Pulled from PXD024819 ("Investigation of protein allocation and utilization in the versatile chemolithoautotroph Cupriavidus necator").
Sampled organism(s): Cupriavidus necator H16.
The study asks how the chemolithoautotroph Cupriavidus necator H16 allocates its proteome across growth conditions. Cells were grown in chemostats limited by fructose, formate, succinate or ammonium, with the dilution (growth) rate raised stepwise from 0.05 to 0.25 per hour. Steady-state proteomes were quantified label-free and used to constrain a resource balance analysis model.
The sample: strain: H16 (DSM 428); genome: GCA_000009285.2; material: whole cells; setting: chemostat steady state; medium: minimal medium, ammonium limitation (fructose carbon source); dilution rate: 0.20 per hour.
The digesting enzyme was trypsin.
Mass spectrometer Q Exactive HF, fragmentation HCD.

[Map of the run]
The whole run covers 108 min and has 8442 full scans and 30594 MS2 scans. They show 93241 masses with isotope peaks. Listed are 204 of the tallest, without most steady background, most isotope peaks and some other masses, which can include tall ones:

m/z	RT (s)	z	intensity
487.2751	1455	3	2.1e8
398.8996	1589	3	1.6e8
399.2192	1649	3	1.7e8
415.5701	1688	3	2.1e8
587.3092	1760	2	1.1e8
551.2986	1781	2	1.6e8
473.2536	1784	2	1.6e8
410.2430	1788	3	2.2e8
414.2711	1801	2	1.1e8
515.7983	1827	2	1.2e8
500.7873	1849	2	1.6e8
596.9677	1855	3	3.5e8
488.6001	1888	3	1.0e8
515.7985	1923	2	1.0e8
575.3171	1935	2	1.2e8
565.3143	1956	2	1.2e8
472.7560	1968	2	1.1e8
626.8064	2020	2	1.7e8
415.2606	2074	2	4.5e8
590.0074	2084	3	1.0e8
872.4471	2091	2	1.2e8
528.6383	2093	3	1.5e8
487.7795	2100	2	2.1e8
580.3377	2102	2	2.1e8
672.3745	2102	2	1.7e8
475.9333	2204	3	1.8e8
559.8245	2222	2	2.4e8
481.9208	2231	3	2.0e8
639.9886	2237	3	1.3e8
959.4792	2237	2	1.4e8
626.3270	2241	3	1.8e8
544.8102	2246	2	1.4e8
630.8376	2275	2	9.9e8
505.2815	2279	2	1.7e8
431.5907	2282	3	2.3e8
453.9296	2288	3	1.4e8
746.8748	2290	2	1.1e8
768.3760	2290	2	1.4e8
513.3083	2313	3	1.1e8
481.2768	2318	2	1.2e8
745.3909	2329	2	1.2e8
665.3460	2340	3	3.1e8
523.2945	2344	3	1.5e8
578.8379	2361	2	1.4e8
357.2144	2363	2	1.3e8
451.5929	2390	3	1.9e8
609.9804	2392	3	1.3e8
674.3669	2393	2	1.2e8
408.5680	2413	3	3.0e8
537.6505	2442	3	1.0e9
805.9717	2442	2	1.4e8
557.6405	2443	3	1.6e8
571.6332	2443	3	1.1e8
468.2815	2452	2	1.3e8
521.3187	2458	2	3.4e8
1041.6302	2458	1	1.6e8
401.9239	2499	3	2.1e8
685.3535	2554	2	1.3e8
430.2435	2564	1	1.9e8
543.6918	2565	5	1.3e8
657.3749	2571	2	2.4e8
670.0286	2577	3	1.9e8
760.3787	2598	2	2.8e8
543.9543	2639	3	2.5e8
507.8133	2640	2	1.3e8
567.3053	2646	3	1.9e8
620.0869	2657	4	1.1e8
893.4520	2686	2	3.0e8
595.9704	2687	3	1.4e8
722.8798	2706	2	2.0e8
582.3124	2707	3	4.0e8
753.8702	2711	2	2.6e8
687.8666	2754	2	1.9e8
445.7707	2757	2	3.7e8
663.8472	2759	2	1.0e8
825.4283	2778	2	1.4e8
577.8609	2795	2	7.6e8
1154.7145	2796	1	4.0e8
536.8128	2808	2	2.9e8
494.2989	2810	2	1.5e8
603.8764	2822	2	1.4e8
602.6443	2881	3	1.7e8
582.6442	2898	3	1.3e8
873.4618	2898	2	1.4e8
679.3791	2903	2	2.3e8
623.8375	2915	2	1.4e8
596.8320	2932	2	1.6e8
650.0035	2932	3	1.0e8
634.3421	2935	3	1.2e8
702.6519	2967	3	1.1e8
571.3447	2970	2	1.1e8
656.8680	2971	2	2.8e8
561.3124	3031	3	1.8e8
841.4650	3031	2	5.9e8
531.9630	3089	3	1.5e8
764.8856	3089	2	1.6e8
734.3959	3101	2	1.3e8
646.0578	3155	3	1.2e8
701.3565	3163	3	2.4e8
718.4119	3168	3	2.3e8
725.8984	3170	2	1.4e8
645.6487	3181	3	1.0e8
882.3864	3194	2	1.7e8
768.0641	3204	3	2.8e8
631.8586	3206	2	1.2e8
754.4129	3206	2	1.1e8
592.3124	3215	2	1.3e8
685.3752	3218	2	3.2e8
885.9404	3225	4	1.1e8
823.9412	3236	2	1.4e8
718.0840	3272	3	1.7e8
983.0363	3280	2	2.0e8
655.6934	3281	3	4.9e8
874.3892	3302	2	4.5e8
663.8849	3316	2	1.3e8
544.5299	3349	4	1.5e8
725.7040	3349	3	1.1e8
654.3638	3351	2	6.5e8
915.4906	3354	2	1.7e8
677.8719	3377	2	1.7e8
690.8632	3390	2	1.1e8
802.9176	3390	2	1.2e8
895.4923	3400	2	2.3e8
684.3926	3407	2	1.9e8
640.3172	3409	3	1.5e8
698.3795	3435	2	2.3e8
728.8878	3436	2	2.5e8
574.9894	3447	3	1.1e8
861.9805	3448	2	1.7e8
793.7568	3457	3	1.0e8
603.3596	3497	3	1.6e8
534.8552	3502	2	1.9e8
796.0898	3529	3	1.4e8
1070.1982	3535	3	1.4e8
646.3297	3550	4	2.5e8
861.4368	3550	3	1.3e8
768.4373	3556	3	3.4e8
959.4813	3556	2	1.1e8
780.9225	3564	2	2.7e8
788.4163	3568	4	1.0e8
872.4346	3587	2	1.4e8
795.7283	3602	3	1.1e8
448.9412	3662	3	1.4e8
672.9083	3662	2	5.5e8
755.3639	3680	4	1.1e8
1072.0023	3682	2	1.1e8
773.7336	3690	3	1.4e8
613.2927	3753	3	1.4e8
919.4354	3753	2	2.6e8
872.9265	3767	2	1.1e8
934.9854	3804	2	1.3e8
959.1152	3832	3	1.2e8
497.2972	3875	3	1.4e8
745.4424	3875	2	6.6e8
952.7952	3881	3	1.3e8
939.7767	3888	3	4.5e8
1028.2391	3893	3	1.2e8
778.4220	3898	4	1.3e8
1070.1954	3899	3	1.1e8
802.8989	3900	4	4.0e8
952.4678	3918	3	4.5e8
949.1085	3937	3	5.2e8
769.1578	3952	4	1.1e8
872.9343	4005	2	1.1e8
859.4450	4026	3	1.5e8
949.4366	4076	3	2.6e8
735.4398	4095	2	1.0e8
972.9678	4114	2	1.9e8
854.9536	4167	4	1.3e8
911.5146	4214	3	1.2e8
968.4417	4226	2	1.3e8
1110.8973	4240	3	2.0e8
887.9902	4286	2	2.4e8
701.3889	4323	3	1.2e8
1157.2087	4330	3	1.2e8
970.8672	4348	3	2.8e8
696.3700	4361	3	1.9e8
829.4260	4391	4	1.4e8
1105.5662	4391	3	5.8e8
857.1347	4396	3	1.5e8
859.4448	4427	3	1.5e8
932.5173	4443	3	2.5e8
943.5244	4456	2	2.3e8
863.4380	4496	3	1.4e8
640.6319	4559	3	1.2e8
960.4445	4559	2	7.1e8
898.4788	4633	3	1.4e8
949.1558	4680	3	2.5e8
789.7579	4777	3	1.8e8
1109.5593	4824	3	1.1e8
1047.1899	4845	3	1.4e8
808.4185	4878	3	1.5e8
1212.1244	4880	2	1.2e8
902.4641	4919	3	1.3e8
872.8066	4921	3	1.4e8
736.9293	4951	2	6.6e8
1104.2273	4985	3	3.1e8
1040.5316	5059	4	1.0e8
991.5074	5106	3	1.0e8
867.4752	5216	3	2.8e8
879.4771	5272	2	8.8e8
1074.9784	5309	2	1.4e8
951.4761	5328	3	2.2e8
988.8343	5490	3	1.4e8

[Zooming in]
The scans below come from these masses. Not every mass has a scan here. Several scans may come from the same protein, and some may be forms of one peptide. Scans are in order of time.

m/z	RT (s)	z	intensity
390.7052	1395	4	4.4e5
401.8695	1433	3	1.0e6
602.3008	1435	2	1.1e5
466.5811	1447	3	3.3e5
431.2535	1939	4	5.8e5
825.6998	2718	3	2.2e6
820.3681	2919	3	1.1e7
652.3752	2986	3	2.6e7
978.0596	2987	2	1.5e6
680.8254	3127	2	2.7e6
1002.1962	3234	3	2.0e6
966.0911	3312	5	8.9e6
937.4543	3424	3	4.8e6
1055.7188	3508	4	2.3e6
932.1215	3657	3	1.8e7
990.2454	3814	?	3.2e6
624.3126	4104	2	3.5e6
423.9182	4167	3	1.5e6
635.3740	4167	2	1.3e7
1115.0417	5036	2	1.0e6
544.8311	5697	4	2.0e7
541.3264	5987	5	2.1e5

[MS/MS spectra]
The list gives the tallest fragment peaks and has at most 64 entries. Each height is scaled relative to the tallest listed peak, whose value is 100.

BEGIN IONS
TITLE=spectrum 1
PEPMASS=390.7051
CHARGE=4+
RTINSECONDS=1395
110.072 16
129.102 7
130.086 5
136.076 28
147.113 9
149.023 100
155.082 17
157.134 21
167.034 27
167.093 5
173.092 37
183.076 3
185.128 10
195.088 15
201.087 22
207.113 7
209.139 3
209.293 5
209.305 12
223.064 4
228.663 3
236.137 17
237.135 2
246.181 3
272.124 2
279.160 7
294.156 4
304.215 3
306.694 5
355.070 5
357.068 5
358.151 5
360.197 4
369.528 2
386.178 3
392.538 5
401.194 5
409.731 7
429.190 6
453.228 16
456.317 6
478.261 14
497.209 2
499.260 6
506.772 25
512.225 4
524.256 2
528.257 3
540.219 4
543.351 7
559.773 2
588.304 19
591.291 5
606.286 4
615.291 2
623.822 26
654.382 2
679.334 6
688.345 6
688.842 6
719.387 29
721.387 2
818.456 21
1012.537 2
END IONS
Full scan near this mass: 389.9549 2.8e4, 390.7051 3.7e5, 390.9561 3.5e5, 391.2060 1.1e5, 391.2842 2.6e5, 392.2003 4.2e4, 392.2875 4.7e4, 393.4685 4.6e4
Ranked matches:
1. LAEAYGHVGMRVEK 0.99
From: Acetolactate synthase (E6A55_05240, A0AAE6DFF6)
Peak annotations:
y1+ 147.113
y6+ 719.387
y6++ 360.197
y7+ 818.456
y7++ 409.731
y8++ 478.261
y9+ 1012.537
y9++ 506.772
y10++ 588.304
y10+++ 392.538
y11++ 623.822
y12++ 688.345
b2+ 185.128
y1-H2O+ 129.102
y1-NH3+ 130.086
y12-H2O++ 679.334
a2+ 157.134
int(AEA) 272.124
int(GHV) 294.156
int(YGH) 358.151
int(AYGH) 429.190
imm. H 110.072
imm. Y 136.076
y12++ isotope 688.842

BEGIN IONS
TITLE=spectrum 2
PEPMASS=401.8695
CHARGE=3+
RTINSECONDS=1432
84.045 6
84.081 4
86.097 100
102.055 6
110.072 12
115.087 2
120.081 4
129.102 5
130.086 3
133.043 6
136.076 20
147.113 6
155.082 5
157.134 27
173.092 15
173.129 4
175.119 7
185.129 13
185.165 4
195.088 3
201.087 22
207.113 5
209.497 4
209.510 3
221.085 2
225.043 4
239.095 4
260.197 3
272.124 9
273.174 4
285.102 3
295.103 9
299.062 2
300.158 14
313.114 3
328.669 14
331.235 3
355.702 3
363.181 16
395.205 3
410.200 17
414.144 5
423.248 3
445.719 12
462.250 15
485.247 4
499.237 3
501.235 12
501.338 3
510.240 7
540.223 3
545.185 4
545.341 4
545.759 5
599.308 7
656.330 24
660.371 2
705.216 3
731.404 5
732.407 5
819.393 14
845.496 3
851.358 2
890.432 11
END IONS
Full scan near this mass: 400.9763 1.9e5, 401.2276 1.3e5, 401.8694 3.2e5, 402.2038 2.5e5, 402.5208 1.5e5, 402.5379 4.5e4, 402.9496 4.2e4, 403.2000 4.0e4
Relative to scan 1, this peptide measures about 356.20 Da lighter. Recurring here: scan 1's b2+. Shifted by that mass, divided by the ion's charge: scan 1's y6+ to 363.181 (y3+ here), y7+ to 462.250 (y4+ here), y8++ to 300.158 (y5++ here), y9+ to 656.330 (y6+ here), y9++ to 328.669 (y6++ here).
Ranked matches:
1. LAEAYGHVGMR 0.99
From: Acetolactate synthase (E6A55_05240, A0AAE6DFF6)
Peak annotations:
y1+ 175.119
y3+ 363.181
y4+ 462.250
y5+ 599.308
y5++ 300.158
y6+ 656.330
y6++ 328.669
y7+ 819.393
y7++ 410.200
y8+ 890.432
y8++ 445.719
y9++ 510.240
y10++ 545.759
b2+ 185.129
y9-H2O++ 501.235
a2+ 157.134
int(AE-CO) 173.092
int(GH) 195.088
int(AE) 201.087
int(AEA) 272.124
imm. E-H2O 84.045
imm. L/I 86.097
imm. E 102.055
imm. H 110.072
imm. Y 136.076
Probably mixed in: AREQATVIADIREK, charge 4, m/z 400.73; its peaks: y1+ 147.113, b4+ 485.247, y4+ 545.341, y5+ 660.371, y6+ 731.404

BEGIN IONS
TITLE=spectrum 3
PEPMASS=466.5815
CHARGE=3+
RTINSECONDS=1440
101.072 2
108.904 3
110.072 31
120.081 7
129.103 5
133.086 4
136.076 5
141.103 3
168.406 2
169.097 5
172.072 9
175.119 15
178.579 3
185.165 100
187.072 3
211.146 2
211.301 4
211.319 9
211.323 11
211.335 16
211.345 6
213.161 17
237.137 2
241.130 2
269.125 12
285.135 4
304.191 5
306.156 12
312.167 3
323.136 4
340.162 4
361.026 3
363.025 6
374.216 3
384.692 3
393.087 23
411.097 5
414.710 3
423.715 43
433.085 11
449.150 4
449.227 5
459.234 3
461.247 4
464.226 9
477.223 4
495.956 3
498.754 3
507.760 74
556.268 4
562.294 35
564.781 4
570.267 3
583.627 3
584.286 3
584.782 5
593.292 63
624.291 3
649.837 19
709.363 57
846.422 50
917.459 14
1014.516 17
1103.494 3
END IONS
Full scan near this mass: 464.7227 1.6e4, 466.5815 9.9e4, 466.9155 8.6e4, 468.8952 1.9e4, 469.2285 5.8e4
Ranked matches:
1. VIGNPAHFTSQAR 0.99
From: Acetolactate synthase (E6A55_05240, A0AAE6DFF6)
Peak annotations:
y1+ 175.119
y3+ 374.216
y4+ 461.247
y5+ 562.294
y6+ 709.363
y7+ 846.422
y7++ 423.715
y8+ 917.459
y8++ 459.234
y9+ 1014.516
y9++ 507.760
y10++ 564.781
y11++ 593.292
y12++ 649.837
b2+ 213.161
y7-H2O++ 414.710
y9-H2O++ 498.754
y10-NH3++ 556.268
y11-H2O++ 584.286
y11-NH3++ 584.782
a2+ 185.165
int(PA-CO) 141.103
int(PA) 169.097
int(GN) 172.072
int(GNP) 269.125
int(HF) 285.135
int(PAH) 306.156
int(GNPA) 340.162
imm. Q 101.072
imm. H 110.072
imm. F 120.081

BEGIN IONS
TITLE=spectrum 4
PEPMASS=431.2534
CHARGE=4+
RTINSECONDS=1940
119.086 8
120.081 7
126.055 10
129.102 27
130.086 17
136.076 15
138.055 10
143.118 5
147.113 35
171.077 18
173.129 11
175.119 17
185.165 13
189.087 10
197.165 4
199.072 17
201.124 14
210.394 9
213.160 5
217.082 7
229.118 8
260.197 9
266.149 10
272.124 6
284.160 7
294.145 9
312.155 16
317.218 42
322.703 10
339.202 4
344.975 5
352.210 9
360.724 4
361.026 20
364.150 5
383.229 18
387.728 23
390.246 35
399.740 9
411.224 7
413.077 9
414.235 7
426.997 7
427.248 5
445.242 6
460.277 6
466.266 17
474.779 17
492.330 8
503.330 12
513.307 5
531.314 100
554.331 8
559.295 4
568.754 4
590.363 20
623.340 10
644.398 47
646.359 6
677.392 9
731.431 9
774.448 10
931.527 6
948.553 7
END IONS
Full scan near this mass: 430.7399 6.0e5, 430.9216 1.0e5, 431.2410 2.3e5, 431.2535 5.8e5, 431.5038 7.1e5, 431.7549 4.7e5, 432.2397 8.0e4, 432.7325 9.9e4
Ranked matches:
1. KIIHIDIDPSSISKR 0.99
From: Acetolactate synthase (E6A55_05240, A0AAE6DFF6)
Peak annotations:
y1+ 175.119
y3+ 390.246
y4+ 503.330
y5+ 590.363
y6+ 677.392
y6++ 339.202
y7+ 774.448
y7++ 387.728
y8++ 445.242
y10++ 559.295
b4+ 492.330
b6++ 360.724
b8+ 948.553
b8++ 474.779
b6-NH3++ 352.210
b8-NH3+ 931.527
b8-NH3++ 466.266
parent-NH3++++ 426.997
int(PSS) 272.124
parent-NH3++++ isotope 427.248

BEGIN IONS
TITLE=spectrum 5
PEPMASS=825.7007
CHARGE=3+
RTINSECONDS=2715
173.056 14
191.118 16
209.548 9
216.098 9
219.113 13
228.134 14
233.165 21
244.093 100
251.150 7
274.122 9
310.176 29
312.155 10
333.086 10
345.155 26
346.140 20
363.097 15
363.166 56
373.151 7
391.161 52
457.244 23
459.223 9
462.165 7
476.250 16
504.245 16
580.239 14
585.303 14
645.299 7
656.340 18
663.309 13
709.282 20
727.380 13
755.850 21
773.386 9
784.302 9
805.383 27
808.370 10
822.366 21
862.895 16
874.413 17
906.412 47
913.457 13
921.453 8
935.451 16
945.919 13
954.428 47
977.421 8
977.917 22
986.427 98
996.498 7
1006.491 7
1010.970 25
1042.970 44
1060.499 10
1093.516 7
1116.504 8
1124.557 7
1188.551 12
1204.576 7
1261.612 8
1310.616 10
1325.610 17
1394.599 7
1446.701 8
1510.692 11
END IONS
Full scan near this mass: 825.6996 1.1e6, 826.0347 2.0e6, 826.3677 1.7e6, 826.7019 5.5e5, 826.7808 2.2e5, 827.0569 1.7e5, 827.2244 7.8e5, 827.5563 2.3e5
Ranked matches:
1. GDAFIC[Carbamidomethyl]SDVGQHQM[Oxidation]WAAQFYK 0.99
From: Acetolactate synthase (E6A55_05240, A0AAE6DFF6)
Peak annotations:
y2+ 310.176
y3+ 457.244
y4+ 585.303
y5+ 656.340
y6+ 727.380
y7+ 913.457
y8+ 1060.499
y9+ 1188.551
y10+ 1325.610
y10++ 663.309
y12+ 1510.692
y12++ 755.850
y13++ 805.383
y14++ 862.895
y15++ 906.412
y16++ 986.427
y17++ 1042.970
y18++ 1116.504
b2+ 173.056
b3+ 244.093
b4+ 391.161
b5+ 504.245
y8-CH4SO+ 996.498
y9-CH4SO+ 1124.557
y10-CH4SO+ 1261.612
y13-CH4SO++ 773.386
y15-CH4SO++ 874.413
y16-CH4SO++ 954.428
y16-H2O++ 977.421
y16-NH3++ 977.917
y17-CH4SO++ 1010.970
b4-H2O+ 373.151
a3+ 216.098
a4+ 363.166
a5+ 476.250
int(AF-CO) 191.118
int(AF) 219.113
int(IC[Carbamidomethyl]) 274.122
int(C[Carbamidomethyl]SD) 363.097
int(C[Carbamidomethyl]SDV) 462.165

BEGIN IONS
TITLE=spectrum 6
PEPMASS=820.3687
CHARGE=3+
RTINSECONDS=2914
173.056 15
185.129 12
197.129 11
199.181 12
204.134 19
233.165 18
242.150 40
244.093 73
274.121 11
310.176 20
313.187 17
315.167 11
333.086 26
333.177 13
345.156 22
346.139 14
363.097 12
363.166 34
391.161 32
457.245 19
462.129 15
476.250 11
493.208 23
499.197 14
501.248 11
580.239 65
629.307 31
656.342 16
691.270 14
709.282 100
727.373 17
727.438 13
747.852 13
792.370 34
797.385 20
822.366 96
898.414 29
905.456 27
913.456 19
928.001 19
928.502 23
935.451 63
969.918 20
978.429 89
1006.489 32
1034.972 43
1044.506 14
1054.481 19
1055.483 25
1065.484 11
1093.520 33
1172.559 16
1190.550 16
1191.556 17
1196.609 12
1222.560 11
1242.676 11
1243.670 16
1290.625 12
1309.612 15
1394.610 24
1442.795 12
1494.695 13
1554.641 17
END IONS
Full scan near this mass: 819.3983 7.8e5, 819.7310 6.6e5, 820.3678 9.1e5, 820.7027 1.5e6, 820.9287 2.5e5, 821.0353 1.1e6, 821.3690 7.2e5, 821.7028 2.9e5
Compared with scan 5, the neutral mass is about 16.00 Da lighter. The peaks in common include that scan's b2+, b3+, b4+, y2+, y3+, y5+, y6+ and y7+. Shifted by that mass, divided by the ion's charge: that scan's y8+ to 1044.506, y9+ to 1172.559, y10+ to 1309.612, y12+ to 1494.695, y12++ to 747.852.
Ranked matches:
1. GDAFIC[Carbamidomethyl]SDVGQHQMWAAQFYK 0.99
From: Acetolactate synthase (E6A55_05240, A0AAE6DFF6)
Peak annotations:
y2+ 310.176
y3+ 457.245
y5+ 656.342
y6+ 727.373
y7+ 913.456
y8+ 1044.506
y9+ 1172.559
y10+ 1309.612
y12+ 1494.695
y12++ 747.852
y13++ 797.385
y15++ 898.414
y16++ 978.429
y17++ 1034.972
b2+ 173.056
b3+ 244.093
b4+ 391.161
y16-NH3++ 969.918
a4+ 363.166
int(C[Carbamidomethyl]SD) 363.097
Probably mixed in: IQMGAGAYIC[Carbamidomethyl]GDESALIESC[Carbamidomethyl]EGK, charge 3, m/z 820.37; its peaks: y2+ 204.134, b2+ 242.150, y3+ 333.177, y4+ 493.208, b5+ 501.248, y5+ 580.239, b7+ 629.307, y6+ 709.282, b8+ 792.370, y7+ 822.366, b9+ 905.456, y8+ 935.451, y9+ 1006.489, b10+ 1065.484, y10+ 1093.520, y11+ 1222.560, y13+ 1394.610, y14+ 1554.641

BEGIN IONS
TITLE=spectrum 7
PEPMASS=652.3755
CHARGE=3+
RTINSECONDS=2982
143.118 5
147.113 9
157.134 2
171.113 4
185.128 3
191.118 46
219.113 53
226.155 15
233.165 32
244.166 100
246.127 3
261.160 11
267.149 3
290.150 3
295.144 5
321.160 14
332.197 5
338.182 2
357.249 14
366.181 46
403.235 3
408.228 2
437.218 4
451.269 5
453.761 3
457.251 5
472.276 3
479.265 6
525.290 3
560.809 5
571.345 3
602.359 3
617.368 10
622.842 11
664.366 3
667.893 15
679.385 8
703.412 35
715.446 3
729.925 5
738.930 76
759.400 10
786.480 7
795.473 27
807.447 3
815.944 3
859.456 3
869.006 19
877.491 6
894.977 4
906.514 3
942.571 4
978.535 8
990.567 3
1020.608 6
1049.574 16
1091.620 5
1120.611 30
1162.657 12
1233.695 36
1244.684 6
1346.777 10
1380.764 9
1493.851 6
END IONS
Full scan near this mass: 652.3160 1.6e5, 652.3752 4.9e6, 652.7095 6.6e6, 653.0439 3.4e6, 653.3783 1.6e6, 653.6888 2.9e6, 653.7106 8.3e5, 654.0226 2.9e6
Ranked matches:
1. AFFIAATGRPGPVVVDIPK 0.99
From: Acetolactate synthase (E6A55_05240, A0AAE6DFF6)
Peak annotations:
y1+ 147.113
y2+ 244.166
y3+ 357.249
y4+ 472.276
y5+ 571.345
y10+ 1020.608
y12++ 617.368
y13++ 667.893
y14++ 703.412
y15++ 738.930
y16++ 795.473
y17++ 869.006
b2+ 219.113
b3+ 366.181
b4+ 479.265
y2-H2O+ 226.155
y15-H2O++ 729.925
a2+ 191.118
a3+ 338.182
a4+ 451.269
int(IA-CO) 157.134
int(IA) 185.128
int(FI-CO) 233.165
int(FI) 261.160
int(FF-CO) 267.149
int(FF) 295.144
int(FIA) 332.197
int(FIAA) 403.235
int(FFI) 408.228

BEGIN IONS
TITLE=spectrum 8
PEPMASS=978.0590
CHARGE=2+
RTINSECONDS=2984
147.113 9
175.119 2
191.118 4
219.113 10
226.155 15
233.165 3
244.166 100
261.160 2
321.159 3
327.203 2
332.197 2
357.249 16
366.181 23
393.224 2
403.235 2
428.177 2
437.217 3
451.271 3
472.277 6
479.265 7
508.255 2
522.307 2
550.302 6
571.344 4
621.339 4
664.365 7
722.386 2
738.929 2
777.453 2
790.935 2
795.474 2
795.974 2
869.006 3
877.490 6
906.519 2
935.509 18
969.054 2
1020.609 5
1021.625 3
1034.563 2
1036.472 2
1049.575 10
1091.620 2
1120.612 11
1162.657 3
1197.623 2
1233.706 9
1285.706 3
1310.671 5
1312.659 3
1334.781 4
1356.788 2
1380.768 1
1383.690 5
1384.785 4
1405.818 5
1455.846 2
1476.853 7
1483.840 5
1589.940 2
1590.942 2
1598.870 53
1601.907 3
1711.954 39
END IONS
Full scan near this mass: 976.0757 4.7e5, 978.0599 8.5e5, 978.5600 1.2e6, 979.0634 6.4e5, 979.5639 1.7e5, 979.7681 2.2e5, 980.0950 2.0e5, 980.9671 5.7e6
The same neutral mass as scan 7, in a different charge state and at about the same time. Recurring here: scan 7's y2+, y3+, y4+, y5+, y10+, y15++, y16++ and y17++.
Ranked matches:
1. AFFIAATGRPGPVVVDIPK 0.99
From: Acetolactate synthase (E6A55_05240, A0AAE6DFF6)
Peak annotations:
y1+ 147.113
y2+ 244.166
y3+ 357.249
y4+ 472.277
y5+ 571.344
y10+ 1020.609
y13+ 1334.781
y14+ 1405.818
y15+ 1476.853
y15++ 738.929
y16+ 1589.940
y16++ 795.474
y17++ 869.006
b2+ 219.113
b3+ 366.181
b4+ 479.265
b5+ 550.302
b6+ 621.339
b7+ 722.386
b9+ 935.509
b13+ 1285.706
b14+ 1384.785
b15+ 1483.840
b16+ 1598.870
b17+ 1711.954
y2-H2O+ 226.155
b16-H2O++ 790.935
a2+ 191.118
a4+ 451.271
a5+ 522.307
a15+ 1455.846
parent-H2O++ 969.054
int(FI-CO) 233.165
int(FI) 261.160
int(FIA) 332.197
int(FIAA) 403.235
y16++ isotope 795.974
y16+ isotope 1590.942

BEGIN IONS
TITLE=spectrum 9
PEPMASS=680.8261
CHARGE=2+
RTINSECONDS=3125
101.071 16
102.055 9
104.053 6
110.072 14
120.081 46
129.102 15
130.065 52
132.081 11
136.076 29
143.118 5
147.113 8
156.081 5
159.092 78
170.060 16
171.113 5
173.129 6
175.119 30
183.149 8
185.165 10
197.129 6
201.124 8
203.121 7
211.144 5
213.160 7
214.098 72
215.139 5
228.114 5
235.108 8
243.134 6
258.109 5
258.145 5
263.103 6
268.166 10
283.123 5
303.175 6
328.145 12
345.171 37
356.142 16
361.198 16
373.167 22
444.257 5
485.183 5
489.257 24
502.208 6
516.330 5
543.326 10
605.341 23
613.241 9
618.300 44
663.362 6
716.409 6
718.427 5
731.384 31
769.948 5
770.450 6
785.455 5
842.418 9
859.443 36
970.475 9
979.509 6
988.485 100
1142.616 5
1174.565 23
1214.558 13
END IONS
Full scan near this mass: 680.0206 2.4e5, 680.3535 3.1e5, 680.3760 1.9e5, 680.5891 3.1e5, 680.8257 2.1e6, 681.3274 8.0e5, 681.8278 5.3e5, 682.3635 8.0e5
Ranked matches:
1. WWEQIEQWR 0.99
From: Acetolactate synthase (E6A55_05240, A0AAE6DFF6)
Peak annotations:
y1+ 175.119
y2+ 361.198
y3+ 489.257
y4+ 618.300
y5+ 731.384
y6+ 859.443
y7+ 988.485
y8+ 1174.565
b2+ 373.167
b3+ 502.208
y6-NH3+ 842.418
y7-H2O+ 970.475
b4-NH3+ 613.241
a2+ 345.171
int(IE-CO) 215.139
int(IE) 243.134
int(EQ) 258.109
imm. Q 101.071
imm. E 102.055
imm. W 159.092

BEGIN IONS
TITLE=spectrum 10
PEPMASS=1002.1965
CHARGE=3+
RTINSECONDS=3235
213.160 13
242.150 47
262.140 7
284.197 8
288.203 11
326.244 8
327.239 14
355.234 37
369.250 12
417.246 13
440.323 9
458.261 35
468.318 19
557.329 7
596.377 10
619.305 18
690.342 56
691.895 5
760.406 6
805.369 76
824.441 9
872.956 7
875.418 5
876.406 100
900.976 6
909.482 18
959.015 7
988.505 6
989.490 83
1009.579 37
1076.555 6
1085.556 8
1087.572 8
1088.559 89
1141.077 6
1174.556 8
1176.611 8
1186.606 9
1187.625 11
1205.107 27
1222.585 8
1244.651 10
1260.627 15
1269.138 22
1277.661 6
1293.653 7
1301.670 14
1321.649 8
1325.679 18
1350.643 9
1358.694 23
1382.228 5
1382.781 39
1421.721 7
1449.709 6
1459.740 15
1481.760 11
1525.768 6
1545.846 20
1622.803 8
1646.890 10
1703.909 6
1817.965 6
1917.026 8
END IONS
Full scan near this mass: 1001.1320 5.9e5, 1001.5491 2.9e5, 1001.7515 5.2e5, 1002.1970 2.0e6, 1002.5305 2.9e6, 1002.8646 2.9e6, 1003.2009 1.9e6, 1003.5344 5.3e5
Ranked matches:
1. AVALLQGAERPYIYTGGGVVLAN[Deamidated]ASDELR 0.99
From: Acetolactate synthase (E6A55_05240, A0AAE6DFF6)
Peak annotations:
y2+ 288.203
y3+ 417.246
y5+ 619.305
y6+ 690.342
y7+ 805.369
y8+ 876.406
y9+ 989.490
y10+ 1088.559
y11+ 1187.625
y12+ 1244.651
y13+ 1301.670
y14+ 1358.694
y15+ 1459.740
y16+ 1622.803
y20++ 1076.555
y21++ 1141.077
y23++ 1205.107
y24++ 1269.138
y25++ 1325.679
y26++ 1382.228
b3+ 242.150
b4+ 355.234
b5+ 468.318
b6+ 596.377
b10+ 1009.579
b13+ 1382.781
b13++ 691.895
b14+ 1545.846
b15+ 1646.890
b16+ 1703.909
b18+ 1817.965
b18++ 909.482
b19+ 1917.026
b19++ 959.015
y24-NH3++ 1260.627
b18-NH3++ 900.976
a4+ 327.239
a5+ 440.323
int(VL) 213.160
int(VAL) 284.197
int(GVVL) 369.250

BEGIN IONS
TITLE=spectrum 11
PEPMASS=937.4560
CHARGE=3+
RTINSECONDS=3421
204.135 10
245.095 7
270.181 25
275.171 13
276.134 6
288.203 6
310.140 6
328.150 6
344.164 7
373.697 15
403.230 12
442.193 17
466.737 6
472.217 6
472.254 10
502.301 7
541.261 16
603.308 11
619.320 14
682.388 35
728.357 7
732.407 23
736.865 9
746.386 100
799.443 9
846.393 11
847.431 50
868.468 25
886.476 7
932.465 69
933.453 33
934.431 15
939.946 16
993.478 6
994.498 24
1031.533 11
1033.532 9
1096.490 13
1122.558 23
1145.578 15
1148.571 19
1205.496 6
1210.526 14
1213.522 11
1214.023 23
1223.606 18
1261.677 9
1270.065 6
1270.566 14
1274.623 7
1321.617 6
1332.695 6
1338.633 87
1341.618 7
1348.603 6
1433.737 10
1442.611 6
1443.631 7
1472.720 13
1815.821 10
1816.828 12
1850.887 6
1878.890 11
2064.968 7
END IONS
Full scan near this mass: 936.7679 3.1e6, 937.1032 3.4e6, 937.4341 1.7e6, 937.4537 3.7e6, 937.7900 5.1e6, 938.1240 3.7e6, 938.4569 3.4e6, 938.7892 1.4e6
Ranked matches:
1. DRTVFLDFQTDPTENVWPM[Oxidation]VQAGK 0.99
From: Acetolactate synthase (E6A55_05240, A0AAE6DFF6)
Peak annotations:
y2+ 204.135
y3+ 275.171
y4+ 403.230
y5+ 502.301
y7+ 746.386
y7++ 373.697
y8+ 932.465
y8++ 466.737
y9+ 1031.533
y10+ 1145.578
y11+ 1274.623
y13+ 1472.720
y13++ 736.865
b4+ 472.254
b5+ 619.320
b6+ 732.407
b7+ 847.431
b8+ 994.498
b9+ 1122.558
b10+ 1223.606
b11+ 1338.633
b16+ 1878.890
b16++ 939.946
b17+ 2064.968
y7-CH4SO+ 682.388
y8-CH4SO+ 868.468
y13-NH3++ 728.357
b11-NH3+ 1321.617
a16+ 1850.887
int(PM[Oxidation]) 245.095
int(FQ) 276.134
int(PTE-H2O) 310.140
int(PTE) 328.150
int(PM[Oxidation]V) 344.164
int(QTDP) 442.193
int(PTENV) 541.261

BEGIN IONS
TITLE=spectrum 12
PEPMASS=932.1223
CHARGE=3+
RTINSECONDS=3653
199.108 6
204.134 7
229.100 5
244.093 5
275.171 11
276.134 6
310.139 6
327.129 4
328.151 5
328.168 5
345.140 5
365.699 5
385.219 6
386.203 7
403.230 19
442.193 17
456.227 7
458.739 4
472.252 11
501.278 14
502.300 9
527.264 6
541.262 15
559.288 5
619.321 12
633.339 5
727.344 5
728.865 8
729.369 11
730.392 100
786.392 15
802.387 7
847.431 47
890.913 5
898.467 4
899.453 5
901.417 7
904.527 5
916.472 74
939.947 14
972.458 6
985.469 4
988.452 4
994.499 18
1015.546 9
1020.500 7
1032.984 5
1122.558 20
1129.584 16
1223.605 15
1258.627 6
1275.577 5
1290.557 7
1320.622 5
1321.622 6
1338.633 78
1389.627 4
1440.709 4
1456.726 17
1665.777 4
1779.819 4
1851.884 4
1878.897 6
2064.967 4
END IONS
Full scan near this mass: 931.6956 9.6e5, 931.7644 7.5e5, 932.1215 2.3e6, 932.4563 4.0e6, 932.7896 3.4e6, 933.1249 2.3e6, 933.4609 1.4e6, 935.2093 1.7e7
Compared with scan 11, the neutral mass is about 16.00 Da lighter. Recurring here: scan 11's b11+, b16+, b16++, b17+, y2+, y3+, y4+ and y5+. Moved by the same mass, divided by the ion's charge: scan 11's y7+ to 730.392, y7++ to 365.699, y8+ to 916.472, y8++ to 458.739, y9+ to 1015.546.
Ranked matches:
1. DRTVFLDFQTDPTENVWPMVQAGK 0.99
From: Acetolactate synthase (E6A55_05240, A0AAE6DFF6)
Peak annotations:
y2+ 204.134
y3+ 275.171
y4+ 403.230
y5+ 502.300
y6+ 633.339
y7+ 730.392
y7++ 365.699
y8+ 916.472
y8++ 458.739
y9+ 1015.546
y10+ 1129.584
y11+ 1258.627
y13+ 1456.726
y13++ 728.865
b4+ 472.252
b5+ 619.321
b7+ 847.431
b8+ 994.499
b9+ 1122.558
b10+ 1223.605
b11+ 1338.633
b14+ 1665.777
b15+ 1779.819
b16+ 1878.897
b16++ 939.947
b17+ 2064.967
b17++ 1032.984
y4-H2O+ 385.219
y4-NH3+ 386.203
y8-NH3+ 899.453
b11-H2O+ 1320.622
int(PT) 199.108
int(PM) 229.100
int(EN) 244.093
int(FQ) 276.134
int(PTE-H2O) 310.139
int(QTD-H2O) 327.129
int(PTE) 328.151
int(PMV) 328.168
int(QTD) 345.140
int(QTDP) 442.193
int(PMVQ) 456.227
int(PMVQA) 527.264
int(PTENV) 541.262
int(PTENVW) 727.344
y13++ isotope 729.369
b11-H2O+ isotope 1321.622

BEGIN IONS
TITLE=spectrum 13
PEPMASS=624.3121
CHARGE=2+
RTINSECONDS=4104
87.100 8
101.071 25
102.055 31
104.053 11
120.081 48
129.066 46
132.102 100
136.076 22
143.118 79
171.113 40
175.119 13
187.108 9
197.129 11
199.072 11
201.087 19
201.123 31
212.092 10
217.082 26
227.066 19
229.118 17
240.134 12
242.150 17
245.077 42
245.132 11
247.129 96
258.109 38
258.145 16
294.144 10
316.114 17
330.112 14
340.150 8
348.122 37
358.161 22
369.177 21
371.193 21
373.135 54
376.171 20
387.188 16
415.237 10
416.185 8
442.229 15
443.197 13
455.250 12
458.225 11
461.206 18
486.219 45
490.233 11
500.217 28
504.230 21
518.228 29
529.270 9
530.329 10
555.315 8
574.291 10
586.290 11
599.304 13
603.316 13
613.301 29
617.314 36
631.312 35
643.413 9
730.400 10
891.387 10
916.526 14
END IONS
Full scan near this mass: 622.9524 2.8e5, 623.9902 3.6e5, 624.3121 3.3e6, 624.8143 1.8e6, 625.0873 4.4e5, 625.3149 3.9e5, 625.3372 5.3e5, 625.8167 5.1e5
Ranked matches:
1. GISEMLLGAEDL 0.99
From: Acetolactate synthase (E6A55_05240, A0AAE6DFF6)
Peak annotations:
y1+ 132.102
y2+ 247.129
y3+ 376.171
y5+ 504.230
y6+ 617.314
y7+ 730.400
b2+ 171.113
b3+ 258.145
b4+ 387.188
b5+ 518.228
b6+ 631.312
y2-H2O+ 229.118
y3-H2O+ 358.161
y5-H2O+ 486.219
y6-H2O+ 599.304
b3-H2O+ 240.134
b4-H2O+ 369.177
b5-H2O+ 500.217
b6-H2O+ 613.301
a2+ 143.118
a5+ 490.233
a6+ 603.316
int(GA-CO) 101.071
int(GA) 129.066
int(SE-H2O) 199.072
int(AE) 201.087
int(IS) 201.123
int(SE) 217.082
int(ED-H2O) 227.066
int(LGA) 242.150
int(ED) 245.077
int(ML) 245.132
int(GAE) 258.109
int(AED) 316.114
int(SEM-H2O) 330.112
int(SEM) 348.122
int(LGAE) 371.193
int(GAED) 373.135
int(MLLG) 415.237
int(ISEM) 461.206
imm. E 102.055
imm. M 104.053

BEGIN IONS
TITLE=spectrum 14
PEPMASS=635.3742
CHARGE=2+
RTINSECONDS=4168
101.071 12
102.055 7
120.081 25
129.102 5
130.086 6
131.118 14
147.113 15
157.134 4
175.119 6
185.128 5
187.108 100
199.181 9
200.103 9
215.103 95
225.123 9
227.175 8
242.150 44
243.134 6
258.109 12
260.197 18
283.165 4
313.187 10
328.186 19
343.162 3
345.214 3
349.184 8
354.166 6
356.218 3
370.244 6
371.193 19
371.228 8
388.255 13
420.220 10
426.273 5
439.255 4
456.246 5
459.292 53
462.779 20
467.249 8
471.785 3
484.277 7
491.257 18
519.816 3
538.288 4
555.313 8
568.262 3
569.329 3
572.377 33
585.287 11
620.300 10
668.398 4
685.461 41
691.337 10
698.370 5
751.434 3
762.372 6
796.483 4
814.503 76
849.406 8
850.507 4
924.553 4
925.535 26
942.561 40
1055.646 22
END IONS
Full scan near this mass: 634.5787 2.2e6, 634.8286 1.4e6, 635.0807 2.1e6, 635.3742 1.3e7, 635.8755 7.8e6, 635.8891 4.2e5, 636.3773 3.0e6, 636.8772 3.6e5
Ranked matches:
1. DVLQELIAQIK 0.99
From: Acetolactate synthase (E6A55_05240, A0AAE6DFF6)
Peak annotations:
y1+ 147.113
y2+ 260.197
y3+ 388.255
y4+ 459.292
y5+ 572.377
y6+ 685.461
y7+ 814.503
y8+ 942.561
y8++ 471.785
y9+ 1055.646
b2+ 215.103
b3+ 328.186
b4+ 456.246
b5+ 585.287
b6+ 698.370
y1-H2O+ 129.102
y1-NH3+ 130.086
y3-H2O+ 370.244
y3-NH3+ 371.228
y8-H2O+ 924.553
y8-NH3+ 925.535
y8-H2O++ 462.779
y9-NH3++ 519.816
b5-NH3+ 568.262
a2+ 187.108
int(IA-CO) 157.134
int(IA) 185.128
int(LI-CO) 199.181
int(AQ) 200.103
int(EL-H2O) 225.123
int(LI) 227.175
int(LQ) 242.150
int(EL) 243.134
int(QE) 258.109
int(IAQ) 313.187
int(ELI) 356.218
int(LQE) 371.193
int(LIAQ) 426.273
int(LQEL) 484.277
imm. Q 101.071
imm. E 102.055

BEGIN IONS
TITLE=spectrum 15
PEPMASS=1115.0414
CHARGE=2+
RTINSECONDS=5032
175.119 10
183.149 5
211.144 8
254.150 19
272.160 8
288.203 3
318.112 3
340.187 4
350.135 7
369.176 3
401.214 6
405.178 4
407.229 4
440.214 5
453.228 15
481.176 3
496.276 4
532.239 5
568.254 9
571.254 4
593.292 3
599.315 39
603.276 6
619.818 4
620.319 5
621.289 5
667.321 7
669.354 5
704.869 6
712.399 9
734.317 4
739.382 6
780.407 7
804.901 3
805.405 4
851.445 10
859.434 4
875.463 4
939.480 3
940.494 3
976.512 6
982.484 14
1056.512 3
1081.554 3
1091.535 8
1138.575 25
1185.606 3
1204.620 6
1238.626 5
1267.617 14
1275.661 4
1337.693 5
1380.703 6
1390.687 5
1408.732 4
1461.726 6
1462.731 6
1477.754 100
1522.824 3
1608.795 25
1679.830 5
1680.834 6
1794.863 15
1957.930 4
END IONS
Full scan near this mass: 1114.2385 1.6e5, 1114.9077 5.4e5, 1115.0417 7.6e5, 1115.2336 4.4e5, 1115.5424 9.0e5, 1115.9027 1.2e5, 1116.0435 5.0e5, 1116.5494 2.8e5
Ranked matches: no peptide assigned

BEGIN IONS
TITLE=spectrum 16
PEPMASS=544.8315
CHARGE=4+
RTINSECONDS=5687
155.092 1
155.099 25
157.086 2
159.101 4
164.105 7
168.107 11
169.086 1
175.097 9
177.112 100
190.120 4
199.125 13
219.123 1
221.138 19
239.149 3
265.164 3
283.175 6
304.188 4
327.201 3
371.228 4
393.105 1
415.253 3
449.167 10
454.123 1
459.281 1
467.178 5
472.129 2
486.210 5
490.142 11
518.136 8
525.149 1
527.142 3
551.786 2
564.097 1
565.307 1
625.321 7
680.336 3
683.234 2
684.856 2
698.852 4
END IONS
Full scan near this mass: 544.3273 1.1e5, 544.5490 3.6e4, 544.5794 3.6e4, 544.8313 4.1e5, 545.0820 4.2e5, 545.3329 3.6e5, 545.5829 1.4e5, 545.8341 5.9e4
Ranked matches: none found

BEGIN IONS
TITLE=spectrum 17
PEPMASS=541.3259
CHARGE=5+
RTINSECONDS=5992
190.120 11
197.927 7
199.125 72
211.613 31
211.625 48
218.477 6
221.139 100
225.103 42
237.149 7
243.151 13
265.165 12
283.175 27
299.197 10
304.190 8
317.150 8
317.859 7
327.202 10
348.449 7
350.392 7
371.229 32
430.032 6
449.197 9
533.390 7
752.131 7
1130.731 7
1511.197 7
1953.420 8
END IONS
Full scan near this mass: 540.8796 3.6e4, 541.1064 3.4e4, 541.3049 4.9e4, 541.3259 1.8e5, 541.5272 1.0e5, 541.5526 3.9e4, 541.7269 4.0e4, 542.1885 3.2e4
Ranked matches: unknown

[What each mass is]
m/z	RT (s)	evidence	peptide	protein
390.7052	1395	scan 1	LAEAYGHVGMRVEK	Acetolactate synthase (A0AAE6DFF6)
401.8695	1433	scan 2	LAEAYGHVGMR	Acetolactate synthase (A0AAE6DFF6)
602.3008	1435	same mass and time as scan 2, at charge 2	LAEAYGHVGMR	Acetolactate synthase (A0AAE6DFF6)
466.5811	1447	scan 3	VIGNPAHFTSQAR	Acetolactate synthase (A0AAE6DFF6)
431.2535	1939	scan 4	KIIHIDIDPSSISKR	Acetolactate synthase (A0AAE6DFF6)
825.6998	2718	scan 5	GDAFIC[Carbamidomethyl]SDVGQHQM[Oxidation]WAAQFYK	Acetolactate synthase (A0AAE6DFF6)
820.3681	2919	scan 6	GDAFIC[Carbamidomethyl]SDVGQHQMWAAQFYK	Acetolactate synthase (A0AAE6DFF6)
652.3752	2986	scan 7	AFFIAATGRPGPVVVDIPK	Acetolactate synthase (A0AAE6DFF6)
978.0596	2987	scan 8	AFFIAATGRPGPVVVDIPK	Acetolactate synthase (A0AAE6DFF6)
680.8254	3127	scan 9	WWEQIEQWR	Acetolactate synthase (A0AAE6DFF6)
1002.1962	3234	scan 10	AVALLQGAERPYIYTGGGVVLAN[Deamidated]ASDELR	Acetolactate synthase (A0AAE6DFF6)
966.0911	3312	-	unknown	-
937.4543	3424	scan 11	DRTVFLDFQTDPTENVWPM[Oxidation]VQAGK	Acetolactate synthase (A0AAE6DFF6)
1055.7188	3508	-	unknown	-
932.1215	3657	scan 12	DRTVFLDFQTDPTENVWPMVQAGK	Acetolactate synthase (A0AAE6DFF6)
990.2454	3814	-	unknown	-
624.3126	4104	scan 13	GISEMLLGAEDL	Acetolactate synthase (A0AAE6DFF6)
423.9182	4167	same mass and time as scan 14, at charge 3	DVLQELIAQIK	Acetolactate synthase (A0AAE6DFF6)
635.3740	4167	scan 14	DVLQELIAQIK	Acetolactate synthase (A0AAE6DFF6)
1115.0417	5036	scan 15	unknown	-
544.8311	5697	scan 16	unknown	-
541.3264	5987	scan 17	unknown	-

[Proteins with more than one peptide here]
- Scans 1, 2, 3, 4, 5, 6, 7, 8, 9, 10, 11, 12, 13 and 14: 11 peptides of Acetolactate synthase (E6A55_05240, A0AAE6DFF6). These scans cover residues 162-180, 214-242, 302-329, 342-352, 366-374, 403-423, 523-536 and 552-587 of its 587 residues.